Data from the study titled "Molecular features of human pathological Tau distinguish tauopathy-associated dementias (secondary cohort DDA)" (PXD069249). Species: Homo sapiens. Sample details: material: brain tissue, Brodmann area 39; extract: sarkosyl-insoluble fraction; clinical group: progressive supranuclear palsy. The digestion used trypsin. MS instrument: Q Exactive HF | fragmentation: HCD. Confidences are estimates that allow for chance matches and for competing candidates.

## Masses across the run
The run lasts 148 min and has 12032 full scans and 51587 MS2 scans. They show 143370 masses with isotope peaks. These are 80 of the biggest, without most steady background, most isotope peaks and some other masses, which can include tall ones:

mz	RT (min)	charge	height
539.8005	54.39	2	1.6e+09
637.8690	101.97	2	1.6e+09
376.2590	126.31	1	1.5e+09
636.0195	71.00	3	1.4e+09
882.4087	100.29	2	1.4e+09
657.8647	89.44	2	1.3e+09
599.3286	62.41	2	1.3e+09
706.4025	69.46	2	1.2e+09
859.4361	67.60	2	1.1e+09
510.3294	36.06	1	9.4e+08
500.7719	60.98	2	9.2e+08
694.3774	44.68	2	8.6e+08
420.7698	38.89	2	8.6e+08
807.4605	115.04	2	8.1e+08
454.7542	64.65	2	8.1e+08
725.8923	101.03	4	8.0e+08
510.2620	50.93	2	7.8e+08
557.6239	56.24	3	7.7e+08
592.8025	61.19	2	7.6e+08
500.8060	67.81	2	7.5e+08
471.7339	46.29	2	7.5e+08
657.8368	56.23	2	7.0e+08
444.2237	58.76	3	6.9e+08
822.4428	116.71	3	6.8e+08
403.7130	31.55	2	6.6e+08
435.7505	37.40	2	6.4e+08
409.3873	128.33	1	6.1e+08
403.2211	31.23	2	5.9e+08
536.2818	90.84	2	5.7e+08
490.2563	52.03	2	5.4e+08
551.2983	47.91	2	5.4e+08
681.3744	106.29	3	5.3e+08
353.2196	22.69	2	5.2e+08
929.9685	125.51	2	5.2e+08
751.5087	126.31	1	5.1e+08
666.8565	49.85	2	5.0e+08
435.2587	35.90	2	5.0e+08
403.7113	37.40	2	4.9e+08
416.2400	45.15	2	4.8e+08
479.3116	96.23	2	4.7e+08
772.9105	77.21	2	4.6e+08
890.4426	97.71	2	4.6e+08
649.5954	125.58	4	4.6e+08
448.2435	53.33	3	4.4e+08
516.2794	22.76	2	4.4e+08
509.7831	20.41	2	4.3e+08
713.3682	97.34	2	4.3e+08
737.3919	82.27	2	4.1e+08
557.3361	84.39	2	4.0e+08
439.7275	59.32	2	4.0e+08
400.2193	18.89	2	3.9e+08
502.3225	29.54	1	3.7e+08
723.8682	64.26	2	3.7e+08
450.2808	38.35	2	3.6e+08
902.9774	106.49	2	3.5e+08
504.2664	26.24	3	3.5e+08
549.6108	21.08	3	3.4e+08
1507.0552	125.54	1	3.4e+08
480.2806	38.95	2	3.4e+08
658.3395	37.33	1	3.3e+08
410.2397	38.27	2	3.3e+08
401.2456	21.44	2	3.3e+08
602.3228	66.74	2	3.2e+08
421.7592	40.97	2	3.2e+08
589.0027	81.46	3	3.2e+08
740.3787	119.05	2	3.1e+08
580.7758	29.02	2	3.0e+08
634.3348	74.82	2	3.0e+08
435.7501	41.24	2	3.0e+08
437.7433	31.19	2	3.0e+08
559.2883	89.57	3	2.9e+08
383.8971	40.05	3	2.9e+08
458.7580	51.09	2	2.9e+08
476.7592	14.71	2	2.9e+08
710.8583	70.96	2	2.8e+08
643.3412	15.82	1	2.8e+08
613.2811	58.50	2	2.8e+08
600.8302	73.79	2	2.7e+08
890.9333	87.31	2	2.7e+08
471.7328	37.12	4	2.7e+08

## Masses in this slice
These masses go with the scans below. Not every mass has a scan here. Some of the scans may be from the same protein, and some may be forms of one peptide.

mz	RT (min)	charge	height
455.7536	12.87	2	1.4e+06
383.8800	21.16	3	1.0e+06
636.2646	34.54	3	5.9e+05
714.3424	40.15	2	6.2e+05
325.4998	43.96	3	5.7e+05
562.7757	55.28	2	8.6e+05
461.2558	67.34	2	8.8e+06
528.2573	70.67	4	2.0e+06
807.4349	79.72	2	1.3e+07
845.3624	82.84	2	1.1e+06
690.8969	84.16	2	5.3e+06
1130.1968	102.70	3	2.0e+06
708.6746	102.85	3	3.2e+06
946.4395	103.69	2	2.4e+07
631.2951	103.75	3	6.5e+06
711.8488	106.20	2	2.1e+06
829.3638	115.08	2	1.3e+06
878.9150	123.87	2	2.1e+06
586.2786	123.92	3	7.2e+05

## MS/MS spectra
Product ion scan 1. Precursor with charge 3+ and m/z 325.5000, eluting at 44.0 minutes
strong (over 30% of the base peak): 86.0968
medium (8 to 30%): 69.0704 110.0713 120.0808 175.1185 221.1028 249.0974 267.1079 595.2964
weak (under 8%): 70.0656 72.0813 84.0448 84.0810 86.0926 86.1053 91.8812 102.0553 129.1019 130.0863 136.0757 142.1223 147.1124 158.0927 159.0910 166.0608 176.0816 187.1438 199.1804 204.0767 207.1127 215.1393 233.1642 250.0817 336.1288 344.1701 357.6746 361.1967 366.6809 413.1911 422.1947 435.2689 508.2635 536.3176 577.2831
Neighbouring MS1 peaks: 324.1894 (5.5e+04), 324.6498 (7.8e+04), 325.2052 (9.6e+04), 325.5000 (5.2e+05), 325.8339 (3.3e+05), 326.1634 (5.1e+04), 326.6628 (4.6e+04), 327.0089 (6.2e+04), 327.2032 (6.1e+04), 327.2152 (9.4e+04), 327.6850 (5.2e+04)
Fragment assignments:
- 86.10: imm(L/I)
- 595.30: y4
- 110.07: imm(H)
- 175.12: y1
- 249.10: int(EH-H2O)
- 267.11: int(EH)
- 120.08: imm(F)
- 361.20: y2
- 366.68: y5(2+)
- 422.19: y6-H2O(2+)
- 508.26: y3
- 357.67: y5-H2O(2+)
- 344.17: y2-NH3
- 159.09: imm(W)
- 215.14: a2
- 158.09: y1-NH3
- 84.04: imm(E-H2O)
- 577.28: y4-H2O
- 102.06: imm(E)
ID: IEHSFWR (prob. 0.99)

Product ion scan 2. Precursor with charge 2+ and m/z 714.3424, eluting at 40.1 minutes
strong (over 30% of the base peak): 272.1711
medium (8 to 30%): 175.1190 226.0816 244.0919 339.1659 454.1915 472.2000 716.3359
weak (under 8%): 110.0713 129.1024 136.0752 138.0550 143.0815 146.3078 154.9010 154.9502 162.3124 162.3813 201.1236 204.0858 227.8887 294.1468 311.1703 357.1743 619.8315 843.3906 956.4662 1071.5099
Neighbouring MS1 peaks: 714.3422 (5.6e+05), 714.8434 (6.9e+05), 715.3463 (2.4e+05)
Fragment assignments:
- 272.17: y2
- 244.09: b2
- 454.19: b4-H2O
- 175.12: y1
- 339.17: b3-H2O
- 226.08: b2-H2O
- 472.20: b4
- 956.47: y9
- 843.39: y8
- 357.17: b3
- 1071.51: y10
ID: ENIDLQPGSSDPR (prob. 0.99)

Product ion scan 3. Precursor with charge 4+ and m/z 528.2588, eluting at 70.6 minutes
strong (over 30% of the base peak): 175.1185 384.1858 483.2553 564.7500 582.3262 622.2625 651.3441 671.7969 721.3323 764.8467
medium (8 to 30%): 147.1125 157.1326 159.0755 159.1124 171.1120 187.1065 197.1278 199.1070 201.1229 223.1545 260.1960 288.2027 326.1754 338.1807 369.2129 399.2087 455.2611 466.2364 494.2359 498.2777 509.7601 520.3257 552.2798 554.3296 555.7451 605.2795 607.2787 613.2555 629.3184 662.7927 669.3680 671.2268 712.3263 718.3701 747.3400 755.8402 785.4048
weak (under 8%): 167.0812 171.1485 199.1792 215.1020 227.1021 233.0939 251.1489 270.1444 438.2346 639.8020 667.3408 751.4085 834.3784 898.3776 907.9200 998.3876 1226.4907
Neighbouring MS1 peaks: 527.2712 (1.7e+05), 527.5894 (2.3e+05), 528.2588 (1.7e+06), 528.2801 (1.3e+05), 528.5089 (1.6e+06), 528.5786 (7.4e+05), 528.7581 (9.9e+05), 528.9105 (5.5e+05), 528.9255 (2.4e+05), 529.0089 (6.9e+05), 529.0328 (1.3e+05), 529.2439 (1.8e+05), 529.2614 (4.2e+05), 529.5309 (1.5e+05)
Fragment assignments:
- 651.34: b6-H2O
- 175.12: y1
- 384.19: y6-NH3(2+)
- 712.33: y12-NH3(2+)
- 669.37: b6
- 552.28: b5-H2O
- 834.38: y14(2+)
ID: ELAQQVQQVADDYGKC(pam)SR with an M+1 precursor (prob. 0.25); M(ox)RHQQTERQDPSQPLSR (prob. 0.05)

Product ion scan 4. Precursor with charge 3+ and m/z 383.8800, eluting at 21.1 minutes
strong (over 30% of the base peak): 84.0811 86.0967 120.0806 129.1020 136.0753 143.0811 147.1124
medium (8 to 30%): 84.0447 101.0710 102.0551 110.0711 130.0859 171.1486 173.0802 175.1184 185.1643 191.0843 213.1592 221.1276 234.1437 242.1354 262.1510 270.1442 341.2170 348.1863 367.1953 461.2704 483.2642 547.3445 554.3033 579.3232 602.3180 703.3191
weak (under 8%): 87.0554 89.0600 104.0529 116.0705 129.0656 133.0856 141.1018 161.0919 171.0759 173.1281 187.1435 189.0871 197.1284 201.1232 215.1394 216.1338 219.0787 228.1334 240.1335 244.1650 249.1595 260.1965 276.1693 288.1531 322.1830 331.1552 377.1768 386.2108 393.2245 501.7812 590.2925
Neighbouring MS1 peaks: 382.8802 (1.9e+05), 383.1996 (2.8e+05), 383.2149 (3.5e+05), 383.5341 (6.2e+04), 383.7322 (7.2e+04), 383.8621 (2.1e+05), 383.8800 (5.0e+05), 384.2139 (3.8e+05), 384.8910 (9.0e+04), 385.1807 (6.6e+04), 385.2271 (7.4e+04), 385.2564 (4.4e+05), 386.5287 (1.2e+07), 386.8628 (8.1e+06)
Fragment assignments:
- 86.10: imm(L/I)
- 120.08: imm(F)
- 129.10: y1-H2O
- 84.08: imm(K-NH3)
- 147.11: y1
- 234.14: y2
- 461.27: y4
- 348.19: y3
- 84.04: imm(E-H2O)
- 130.09: y1-NH3
- 102.06: imm(E)
- 101.07: imm(Q)
- 87.06: imm(N)
- 216.13: y2-H2O
- 276.17: b2
- 590.29: b5
- 501.78: y9(2+)
ID: FKQEGVLNSK (prob. 0.99)

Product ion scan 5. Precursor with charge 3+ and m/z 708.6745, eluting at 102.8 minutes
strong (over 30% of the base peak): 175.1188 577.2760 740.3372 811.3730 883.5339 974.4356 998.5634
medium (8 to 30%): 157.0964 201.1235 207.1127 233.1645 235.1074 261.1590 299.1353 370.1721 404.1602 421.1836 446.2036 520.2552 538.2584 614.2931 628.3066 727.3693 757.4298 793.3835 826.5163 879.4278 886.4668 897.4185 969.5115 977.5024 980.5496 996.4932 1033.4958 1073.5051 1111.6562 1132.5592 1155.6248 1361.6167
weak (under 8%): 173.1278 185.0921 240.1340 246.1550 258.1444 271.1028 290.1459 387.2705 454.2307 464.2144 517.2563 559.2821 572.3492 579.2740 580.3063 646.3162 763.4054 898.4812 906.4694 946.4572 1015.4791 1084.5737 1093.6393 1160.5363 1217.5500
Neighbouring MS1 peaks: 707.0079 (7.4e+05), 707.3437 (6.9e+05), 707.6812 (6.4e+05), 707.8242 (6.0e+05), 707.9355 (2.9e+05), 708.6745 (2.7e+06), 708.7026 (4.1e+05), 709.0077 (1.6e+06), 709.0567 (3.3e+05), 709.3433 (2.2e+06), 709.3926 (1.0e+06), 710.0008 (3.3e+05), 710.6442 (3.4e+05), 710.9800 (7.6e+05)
Fragment assignments:
- 740.34: y6
- 577.28: y5
- 974.44: y8
- 811.37: y7
- 175.12: y1
- 1033.50: b12-H2O
- 520.26: y4
- 207.11: int(FS-CO)
- 421.18: y3
- 201.12: b2
- 1361.62: y13
- 1073.51: y9
- 235.11: int(FS)
- 1132.56: b13-H2O
- 404.16: y3-NH3
- 157.10: int(VG)
- 763.41: b8
- 173.13: a2
- 646.32: b7-H2O
- 240.13: b3-H2O
- 1160.54: y10
- 1217.55: y11
- 258.14: b3
- 290.15: y2
- 559.28: b6-H2O
- 946.46: b11-H2O
ID: ISGATFSVGSGSVYAYGVMDR (prob. 0.99)
Apparently also in the isolation window: SPPTSASVSTVIDGPTQILVR (3+, m/z 709.06): b2 185.09, y3 387.27, y7 826.52, y8 883.53, y9 998.56

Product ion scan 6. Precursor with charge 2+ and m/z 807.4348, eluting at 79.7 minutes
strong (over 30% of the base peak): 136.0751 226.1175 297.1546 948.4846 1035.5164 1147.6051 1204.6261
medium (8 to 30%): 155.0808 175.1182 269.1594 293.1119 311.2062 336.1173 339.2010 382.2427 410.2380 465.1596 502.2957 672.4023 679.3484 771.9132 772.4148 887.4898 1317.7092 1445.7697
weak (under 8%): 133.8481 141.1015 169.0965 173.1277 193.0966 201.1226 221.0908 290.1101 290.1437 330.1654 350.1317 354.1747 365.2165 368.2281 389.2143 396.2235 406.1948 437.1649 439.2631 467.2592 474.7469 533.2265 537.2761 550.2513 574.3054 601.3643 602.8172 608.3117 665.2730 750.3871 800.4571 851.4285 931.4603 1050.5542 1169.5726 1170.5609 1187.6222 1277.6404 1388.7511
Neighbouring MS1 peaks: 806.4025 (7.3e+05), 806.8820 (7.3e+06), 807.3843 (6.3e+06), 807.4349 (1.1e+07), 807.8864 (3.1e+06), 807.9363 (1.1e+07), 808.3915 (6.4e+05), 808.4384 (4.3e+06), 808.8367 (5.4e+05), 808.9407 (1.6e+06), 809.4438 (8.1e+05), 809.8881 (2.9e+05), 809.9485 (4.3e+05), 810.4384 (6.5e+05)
Fragment assignments:
- 1204.63: y11
- 1147.61: y10
- 136.08: imm(Y)
- 297.15: b4
- 226.12: b3
- 382.24: a5
- 1317.71: y12
- 269.16: a4
- 175.12: y1
- 887.49: y8
- 410.24: b5
- 339.20: int(PGAI)
- 1445.77: y14
- 502.30: y4
- 772.41: y15(2+) iso1
- 672.40: y6
- 155.08: int(PG)
- 771.91: y15(2+)
- 141.10: a2
- 800.46: y7
- 169.10: b2
- 467.26: b6
- 601.36: y5
- 439.26: a6
- 290.14: y2
- 1050.55: y9
- 574.31: y10(2+)
- 389.21: y3
- 396.22: int(PGAIG)
- 1388.75: y13
- 602.82: y11(2+)
ID: APGAIGPYSQAVLVDR (prob. 0.99)

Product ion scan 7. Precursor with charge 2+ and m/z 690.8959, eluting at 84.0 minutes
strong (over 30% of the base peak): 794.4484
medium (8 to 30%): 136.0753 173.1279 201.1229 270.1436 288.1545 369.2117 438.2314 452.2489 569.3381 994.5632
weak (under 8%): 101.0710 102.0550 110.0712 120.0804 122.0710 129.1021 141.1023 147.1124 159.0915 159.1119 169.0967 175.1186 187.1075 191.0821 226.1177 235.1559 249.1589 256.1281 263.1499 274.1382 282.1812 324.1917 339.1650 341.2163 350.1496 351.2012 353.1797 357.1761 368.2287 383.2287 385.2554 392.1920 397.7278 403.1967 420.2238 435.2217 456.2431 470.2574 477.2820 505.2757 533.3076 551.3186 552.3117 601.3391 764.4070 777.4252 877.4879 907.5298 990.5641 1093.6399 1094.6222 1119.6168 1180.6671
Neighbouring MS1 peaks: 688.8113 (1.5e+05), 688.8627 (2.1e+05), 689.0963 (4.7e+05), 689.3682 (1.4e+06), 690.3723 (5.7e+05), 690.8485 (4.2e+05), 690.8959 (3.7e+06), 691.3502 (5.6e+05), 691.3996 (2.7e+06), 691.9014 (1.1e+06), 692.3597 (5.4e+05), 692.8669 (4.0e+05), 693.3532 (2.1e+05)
Fragment assignments:
- 270.14: b3-H2O
- 994.56: y10
- 136.08: imm(Y)
- 452.25: y4
- 369.21: b4-H2O
- 288.15: b3
- 129.10: y1-H2O
- 907.53: y9
- 456.24: b5-H2O
- 147.11: y1
- 1093.64: y11
- 435.22: y4-NH3
- 368.23: y7(2+)
ID: STVVSTAVALAAYK (prob. 0.85)

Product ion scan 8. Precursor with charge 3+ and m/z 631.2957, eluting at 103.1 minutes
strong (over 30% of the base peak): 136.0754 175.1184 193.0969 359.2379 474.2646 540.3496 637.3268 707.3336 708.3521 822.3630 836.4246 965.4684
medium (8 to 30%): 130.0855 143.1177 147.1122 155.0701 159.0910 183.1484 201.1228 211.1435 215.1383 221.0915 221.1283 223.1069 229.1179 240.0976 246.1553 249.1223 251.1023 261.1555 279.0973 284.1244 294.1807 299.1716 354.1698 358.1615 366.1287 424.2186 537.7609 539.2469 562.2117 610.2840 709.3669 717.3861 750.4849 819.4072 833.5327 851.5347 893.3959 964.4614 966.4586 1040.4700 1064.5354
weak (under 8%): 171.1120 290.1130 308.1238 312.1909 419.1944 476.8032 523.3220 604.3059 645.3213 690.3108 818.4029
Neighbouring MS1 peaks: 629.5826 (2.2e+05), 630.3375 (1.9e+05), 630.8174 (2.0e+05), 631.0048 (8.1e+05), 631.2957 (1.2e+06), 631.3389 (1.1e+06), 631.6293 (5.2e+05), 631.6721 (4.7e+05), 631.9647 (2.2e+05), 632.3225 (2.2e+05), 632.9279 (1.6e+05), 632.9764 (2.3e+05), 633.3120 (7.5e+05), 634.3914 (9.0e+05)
Fragment assignments:
- 136.08: imm(Y)
- 193.10: a2
- 637.33: y5
- 474.26: y4
- 965.47: y8
- 836.42: y7
- 359.24: y3
- 175.12: y1
- 366.13: int(SYD)
- 221.09: b2
- 1064.54: y9
- 246.16: y2
- 358.16: int(DLE)
- 308.12: b3
- 645.32: y11-NH3(2+)
- 290.11: b3-H2O
ID: GYSYDLEVEQAYDLAR (prob. 0.99)
Apparently also in the isolation window: KQGLLPLTFADPADYNK (3+, m/z 631.00): y1 147.11, y2 261.16, y3 424.22, y4 539.25, b5 540.35, y5 610.28, y6 707.33, b7 750.48, y7 822.36, b8 851.53, y8 893.40, y9 1040.47

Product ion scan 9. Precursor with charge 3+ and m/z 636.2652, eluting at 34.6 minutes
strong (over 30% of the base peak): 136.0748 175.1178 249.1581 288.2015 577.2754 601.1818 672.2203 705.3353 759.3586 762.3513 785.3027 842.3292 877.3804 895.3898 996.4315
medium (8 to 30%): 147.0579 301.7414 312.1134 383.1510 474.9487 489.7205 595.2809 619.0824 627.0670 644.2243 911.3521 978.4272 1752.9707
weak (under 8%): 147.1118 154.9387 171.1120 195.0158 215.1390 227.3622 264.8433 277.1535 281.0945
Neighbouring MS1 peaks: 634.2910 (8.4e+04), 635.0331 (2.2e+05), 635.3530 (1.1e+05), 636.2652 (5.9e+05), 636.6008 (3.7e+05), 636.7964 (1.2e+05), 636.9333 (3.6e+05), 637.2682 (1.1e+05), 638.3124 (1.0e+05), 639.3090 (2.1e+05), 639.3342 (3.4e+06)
Fragment assignments:
- 288.20: y2
- 877.38: y7
- 762.35: y6
- 175.12: y1
- 577.28: y4
- 705.34: y5
- 842.33: b7
- 601.18: b4
- 785.30: b6
- 672.22: b5
- 978.43: y8
- 911.35: b8-H2O
- 383.15: int(C(pam)HA)
- 147.06: a1
- 644.22: a5
- 489.72: y8(2+)
- 312.11: int(C(pam)H)
- 171.11: int(LG)
ID: C(pam)DC(pam)HALGSTN(deam)GQC(pam)DIR (prob. 0.90)

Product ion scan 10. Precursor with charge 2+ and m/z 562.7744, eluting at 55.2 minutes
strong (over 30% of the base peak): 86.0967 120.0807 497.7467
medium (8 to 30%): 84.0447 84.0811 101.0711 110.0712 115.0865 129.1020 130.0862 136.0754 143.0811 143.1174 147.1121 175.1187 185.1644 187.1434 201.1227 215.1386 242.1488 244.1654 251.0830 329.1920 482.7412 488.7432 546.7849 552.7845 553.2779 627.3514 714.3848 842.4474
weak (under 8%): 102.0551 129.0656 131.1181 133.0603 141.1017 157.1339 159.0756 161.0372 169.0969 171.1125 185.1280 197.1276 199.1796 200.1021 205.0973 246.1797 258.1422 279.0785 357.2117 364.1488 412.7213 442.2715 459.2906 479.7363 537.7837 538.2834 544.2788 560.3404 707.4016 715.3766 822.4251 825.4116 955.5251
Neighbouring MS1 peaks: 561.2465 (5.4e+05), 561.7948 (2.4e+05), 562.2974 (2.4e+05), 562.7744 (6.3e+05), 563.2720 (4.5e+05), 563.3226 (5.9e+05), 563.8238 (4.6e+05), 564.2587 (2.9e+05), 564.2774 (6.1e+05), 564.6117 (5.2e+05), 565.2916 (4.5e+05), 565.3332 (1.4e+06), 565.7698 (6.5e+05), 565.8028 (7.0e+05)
Fragment assignments:
- 120.08: imm(F)
- 129.10: y1-H2O
- 84.08: imm(K-NH3)
- 101.07: a2
- 147.11: y1
- 130.09: y1-NH3
- 707.40: y6
- 822.43: y7
- 246.18: y2
- 129.07: b2
- 442.27: y4-NH3
- 459.29: y4
- 560.34: y5
ID: AGC(pam)DFTNVVK (prob. 0.90)

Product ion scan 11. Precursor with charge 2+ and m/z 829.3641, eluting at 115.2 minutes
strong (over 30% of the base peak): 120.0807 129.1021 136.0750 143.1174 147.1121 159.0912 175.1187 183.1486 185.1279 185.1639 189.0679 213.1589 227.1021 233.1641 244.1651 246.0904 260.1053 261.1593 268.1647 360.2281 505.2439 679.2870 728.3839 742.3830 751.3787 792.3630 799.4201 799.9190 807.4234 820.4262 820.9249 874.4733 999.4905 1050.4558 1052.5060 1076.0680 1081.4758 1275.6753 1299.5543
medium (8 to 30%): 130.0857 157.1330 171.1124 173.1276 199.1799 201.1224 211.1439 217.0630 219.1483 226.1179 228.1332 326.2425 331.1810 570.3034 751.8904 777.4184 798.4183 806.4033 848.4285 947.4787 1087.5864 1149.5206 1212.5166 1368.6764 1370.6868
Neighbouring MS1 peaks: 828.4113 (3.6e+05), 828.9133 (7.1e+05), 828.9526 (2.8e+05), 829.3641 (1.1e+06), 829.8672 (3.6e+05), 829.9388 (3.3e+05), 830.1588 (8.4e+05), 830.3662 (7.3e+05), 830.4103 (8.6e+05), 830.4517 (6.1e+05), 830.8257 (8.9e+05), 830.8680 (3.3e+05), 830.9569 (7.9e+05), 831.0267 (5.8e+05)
Fragment assignments:
- 1081.48: y9
- 129.10: y1-H2O
- 1299.55: y11
- 159.09: imm(W)
- 246.09: b3
- 505.24: y4
- 679.29: y5
- 147.11: y1
- 792.36: y6
- 189.07: b2
- 1212.52: y10
- 130.09: y1-NH3
ID: GMGLSMGTMIC(pam)GWDK (prob. 0.99)

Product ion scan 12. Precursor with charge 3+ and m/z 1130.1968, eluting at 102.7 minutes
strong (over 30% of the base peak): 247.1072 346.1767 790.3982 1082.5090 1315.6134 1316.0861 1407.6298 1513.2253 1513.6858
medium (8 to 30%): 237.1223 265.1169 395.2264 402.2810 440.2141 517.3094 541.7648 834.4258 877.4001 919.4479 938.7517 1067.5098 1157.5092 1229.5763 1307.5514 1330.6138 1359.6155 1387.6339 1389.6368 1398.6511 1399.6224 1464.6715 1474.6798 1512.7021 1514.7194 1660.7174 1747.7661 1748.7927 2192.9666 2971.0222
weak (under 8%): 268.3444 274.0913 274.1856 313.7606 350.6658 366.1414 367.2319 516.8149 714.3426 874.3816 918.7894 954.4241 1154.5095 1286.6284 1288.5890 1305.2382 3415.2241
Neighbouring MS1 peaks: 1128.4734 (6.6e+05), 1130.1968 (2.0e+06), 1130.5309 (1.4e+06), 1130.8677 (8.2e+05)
Fragment assignments:
- 1407.63: y26(2+)
- 247.11: b2-H2O
- 1315.61: y24(2+)
- 346.18: b3-H2O
- 790.40: y7
- 1082.51: y9
- 1387.63: y12
- 1512.70: y28(2+)
- 1229.58: y10
- 402.28: y3
- 517.31: y4
- 265.12: b2
- 919.45: y8
- 1474.68: y13
- 1660.72: y15
- 1398.65: y26-H2O(2+)
- 440.21: int(PVQD)
- 1330.61: y11
- 237.12: a2
- 1747.77: y16
- 395.23: int(PLPS)
- 541.76: y9(2+)
- 874.38: y16(2+)
- 274.19: y2
ID: YTVPLPSPVQDSENLSGESGTFYEGTDDKVR with an M+1 precursor (prob. 0.75); YTVPLPSPVQDSEN(deam)LSGESGTFYEGTDDKVR (prob. 0.10)

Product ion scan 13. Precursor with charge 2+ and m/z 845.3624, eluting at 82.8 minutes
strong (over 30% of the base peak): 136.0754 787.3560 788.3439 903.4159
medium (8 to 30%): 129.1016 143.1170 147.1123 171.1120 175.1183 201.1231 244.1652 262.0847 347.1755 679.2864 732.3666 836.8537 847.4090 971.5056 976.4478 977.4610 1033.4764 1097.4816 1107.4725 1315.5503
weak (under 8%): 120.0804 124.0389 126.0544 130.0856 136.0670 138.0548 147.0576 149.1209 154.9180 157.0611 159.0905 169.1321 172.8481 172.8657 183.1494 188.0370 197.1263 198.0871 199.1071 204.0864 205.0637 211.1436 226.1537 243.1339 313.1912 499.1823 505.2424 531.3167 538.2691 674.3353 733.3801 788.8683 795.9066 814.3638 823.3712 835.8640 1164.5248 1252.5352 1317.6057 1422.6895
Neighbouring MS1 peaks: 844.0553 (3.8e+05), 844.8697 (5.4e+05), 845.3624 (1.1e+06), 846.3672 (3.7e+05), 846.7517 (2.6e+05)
Relative to scan 11, the neutral mass is about 32.00 Da heavier. The peaks in common include that scan's y1, y4 and y5.
Fragment assignments:
- 129.10: y1-H2O
- 262.08: b3
- 679.29: y5
- 1033.48: y9-CH4SO
- 836.85: precursor-NH3(2+)
- 1315.55: y11
- 1097.48: y9
- 147.11: y1
- 205.06: b2
- 1164.52: y10-CH4SO
- 505.24: y4
- 159.09: imm(W)
- 130.09: y1-NH3
- 198.09: b3-CH4SO
ID: GM(ox)GLSMGTM(ox)IC(pam)GWDK (prob. 0.80); GM(ox)GLSM(ox)GTMIC(pam)GWDK (prob. 0.05)

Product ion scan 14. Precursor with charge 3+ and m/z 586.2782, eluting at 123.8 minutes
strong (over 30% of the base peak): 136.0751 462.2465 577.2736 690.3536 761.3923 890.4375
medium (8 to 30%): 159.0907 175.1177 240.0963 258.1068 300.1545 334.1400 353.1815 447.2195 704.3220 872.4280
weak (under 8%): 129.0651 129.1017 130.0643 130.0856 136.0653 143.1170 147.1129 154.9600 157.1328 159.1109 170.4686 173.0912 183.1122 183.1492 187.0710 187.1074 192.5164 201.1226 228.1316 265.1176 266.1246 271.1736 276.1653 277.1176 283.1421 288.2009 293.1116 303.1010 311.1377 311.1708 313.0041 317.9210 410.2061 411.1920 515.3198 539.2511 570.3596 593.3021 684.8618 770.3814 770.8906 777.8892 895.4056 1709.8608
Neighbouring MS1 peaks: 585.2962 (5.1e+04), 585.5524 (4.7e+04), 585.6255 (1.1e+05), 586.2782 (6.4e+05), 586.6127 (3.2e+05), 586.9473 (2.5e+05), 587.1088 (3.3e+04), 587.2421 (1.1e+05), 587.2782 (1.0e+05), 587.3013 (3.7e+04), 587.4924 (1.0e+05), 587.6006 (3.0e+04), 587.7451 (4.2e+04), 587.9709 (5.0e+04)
Fragment assignments:
- 577.27: y4
- 136.08: imm(Y)
- 761.39: y6
- 690.35: y5
- 462.25: y3
- 890.44: y7
- 175.12: y1
- 872.43: y7-H2O
- 353.18: b3-H2O
- 300.15: int(LGE)
- 447.22: int(LGEF)
- 704.32: b6
- 240.10: b2-H2O
- 334.14: int(GEF)
- 258.11: b2
- 293.11: int(YE)
- 288.20: y2
- 311.14: int(FY)
- 283.14: int(FY-CO)
- 271.17: y2-NH3
- 187.07: int(GE)
- 277.12: int(EF)
- 265.12: int(YE-CO)
ID: EQLGEFYEALDC(pam)LR (prob. 0.99)

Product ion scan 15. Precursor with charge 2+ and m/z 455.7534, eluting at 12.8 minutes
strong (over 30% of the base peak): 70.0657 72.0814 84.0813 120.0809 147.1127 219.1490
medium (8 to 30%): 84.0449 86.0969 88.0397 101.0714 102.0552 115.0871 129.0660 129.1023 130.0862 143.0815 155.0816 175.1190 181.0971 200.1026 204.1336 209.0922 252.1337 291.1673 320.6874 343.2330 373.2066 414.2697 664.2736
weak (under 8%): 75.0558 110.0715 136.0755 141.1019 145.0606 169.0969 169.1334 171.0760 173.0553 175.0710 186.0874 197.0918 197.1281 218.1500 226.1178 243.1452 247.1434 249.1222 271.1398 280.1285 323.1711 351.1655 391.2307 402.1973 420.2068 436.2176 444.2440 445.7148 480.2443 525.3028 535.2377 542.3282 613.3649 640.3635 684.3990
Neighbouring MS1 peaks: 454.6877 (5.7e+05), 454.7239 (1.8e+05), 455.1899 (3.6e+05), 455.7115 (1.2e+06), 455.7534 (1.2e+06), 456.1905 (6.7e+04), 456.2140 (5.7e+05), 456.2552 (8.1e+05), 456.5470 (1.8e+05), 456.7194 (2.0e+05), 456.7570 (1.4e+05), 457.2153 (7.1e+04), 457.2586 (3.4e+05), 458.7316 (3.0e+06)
Fragment assignments:
- 72.08: imm(V)
- 70.07: imm(P)
- 147.11: y1
- 84.08: imm(K-NH3)
- 129.10: y1-H2O
- 209.09: b2-H2O
- 343.23: y3
- 130.09: y1-NH3
- 414.27: y4
- 84.04: imm(E-H2O)
- 101.07: imm(Q)
- 102.06: a1
- 613.36: y6
- 684.40: y7
- 351.17: b4-H2O
- 542.33: y5
- 271.14: int(AAQ)
- 525.30: y5-NH3
- 391.23: y8(2+)
- 280.13: b3-H2O
ID: EPAAQAPVK (prob. 0.99)

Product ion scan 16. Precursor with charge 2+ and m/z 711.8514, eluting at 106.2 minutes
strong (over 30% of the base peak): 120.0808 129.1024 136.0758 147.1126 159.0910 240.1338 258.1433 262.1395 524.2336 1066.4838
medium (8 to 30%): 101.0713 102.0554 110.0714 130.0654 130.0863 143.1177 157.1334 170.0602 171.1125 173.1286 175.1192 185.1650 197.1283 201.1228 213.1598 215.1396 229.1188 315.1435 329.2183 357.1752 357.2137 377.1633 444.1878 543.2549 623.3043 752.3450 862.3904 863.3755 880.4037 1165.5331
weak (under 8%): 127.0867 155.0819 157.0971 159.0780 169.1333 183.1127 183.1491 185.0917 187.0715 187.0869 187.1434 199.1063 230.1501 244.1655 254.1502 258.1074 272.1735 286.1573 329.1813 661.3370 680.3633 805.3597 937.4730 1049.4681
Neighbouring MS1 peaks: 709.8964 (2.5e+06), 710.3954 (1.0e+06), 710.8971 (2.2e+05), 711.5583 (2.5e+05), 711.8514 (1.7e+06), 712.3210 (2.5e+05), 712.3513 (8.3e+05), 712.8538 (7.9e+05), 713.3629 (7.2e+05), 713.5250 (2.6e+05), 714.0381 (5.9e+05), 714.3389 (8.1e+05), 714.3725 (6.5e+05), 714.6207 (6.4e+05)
Fragment assignments:
- 240.13: b3-H2O
- 1066.48: y8
- 120.08: imm(F)
- 258.14: b3
- 129.10: y1-H2O
- 524.23: y4
- 147.11: y1
- 159.09: imm(W)
- 262.14: y2
- 752.35: y6
- 185.17: int(IV-CO)
- 863.38: y7-NH3
- 880.40: y7
- 623.30: y5
- 201.12: int(SI)
- 130.09: y1-NH3
- 377.16: y3
- 101.07: imm(Q)
- 102.06: imm(E)
- 213.16: int(IV)
- 357.21: b4
- 329.22: a4
- 173.13: int(SI-CO)
- 315.14: int(WQ)
- 862.39: y7-H2O
- 229.12: int(EV)
- 444.19: int(WQE)
- 543.25: int(VWQE)
- 357.18: int(QEV)
- 183.11: int(SI-H2O)
- 230.15: a3
- 258.11: int(QE)
- 1049.47: y8-NH3
- 286.16: int(VW)
ID: GSIVWQEVFDDK (prob. 0.99)

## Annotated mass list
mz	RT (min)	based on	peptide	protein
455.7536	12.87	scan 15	EPAAQAPVK	Immunoglobulin delta heavy chain (P0DOX3) (or a close relative)
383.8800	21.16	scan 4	FKQEGVLNSK	THOP1
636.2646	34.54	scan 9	C(pam)DC(pam)HALGSTN(deam)GQC(pam)DIR	LAMC1
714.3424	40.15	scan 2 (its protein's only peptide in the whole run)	ENIDLQPGSSDPR	NINJ2 (rests on one peptide)
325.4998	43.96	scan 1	IEHSFWR	DDB1
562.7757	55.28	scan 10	AGC(pam)DFTNVVK	RIDA
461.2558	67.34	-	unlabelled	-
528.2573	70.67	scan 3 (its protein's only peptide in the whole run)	ELAQQVQQVADDYGKC(pam)SR with an M+1 precursor (only a guess)	DDX17, if the peptide is right (rests on one peptide)
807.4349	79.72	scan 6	APGAIGPYSQAVLVDR	RIDA
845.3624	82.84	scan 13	GM(ox)GLSMGTM(ox)IC(pam)GWDK (site uncertain)	PSMB5
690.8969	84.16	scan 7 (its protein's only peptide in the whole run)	STVVSTAVALAAYK	XDH (rests on one peptide)
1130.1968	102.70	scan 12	YTVPLPSPVQDSENLSGESGTFYEGTDDKVR with an M+1 precursor (modification uncertain)	MAP2
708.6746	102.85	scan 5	ISGATFSVGSGSVYAYGVMDR	PSMB5
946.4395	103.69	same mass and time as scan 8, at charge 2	GYSYDLEVEQAYDLAR	PSMB5
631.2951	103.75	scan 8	GYSYDLEVEQAYDLAR	PSMB5
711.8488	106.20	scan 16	GSIVWQEVFDDK	HEXB
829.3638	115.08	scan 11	GMGLSMGTMIC(pam)GWDK	PSMB5
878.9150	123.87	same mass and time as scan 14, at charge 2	EQLGEFYEALDC(pam)LR	ORM1
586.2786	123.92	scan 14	EQLGEFYEALDC(pam)LR	ORM1

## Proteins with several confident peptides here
- Scans 5, 8, 11 and 13: 3 peptides of Proteasome subunit beta type-5 (PSMB5, P28074). These scans cover residues 151-165 and 180-216 of its 263 residues.
- Scans 6 and 10: 2 peptides of 2-iminobutanoate/2-iminopropanoate deaminase (RIDA, P52758). These scans cover residues 14-29 and 69-78 of its 137 residues.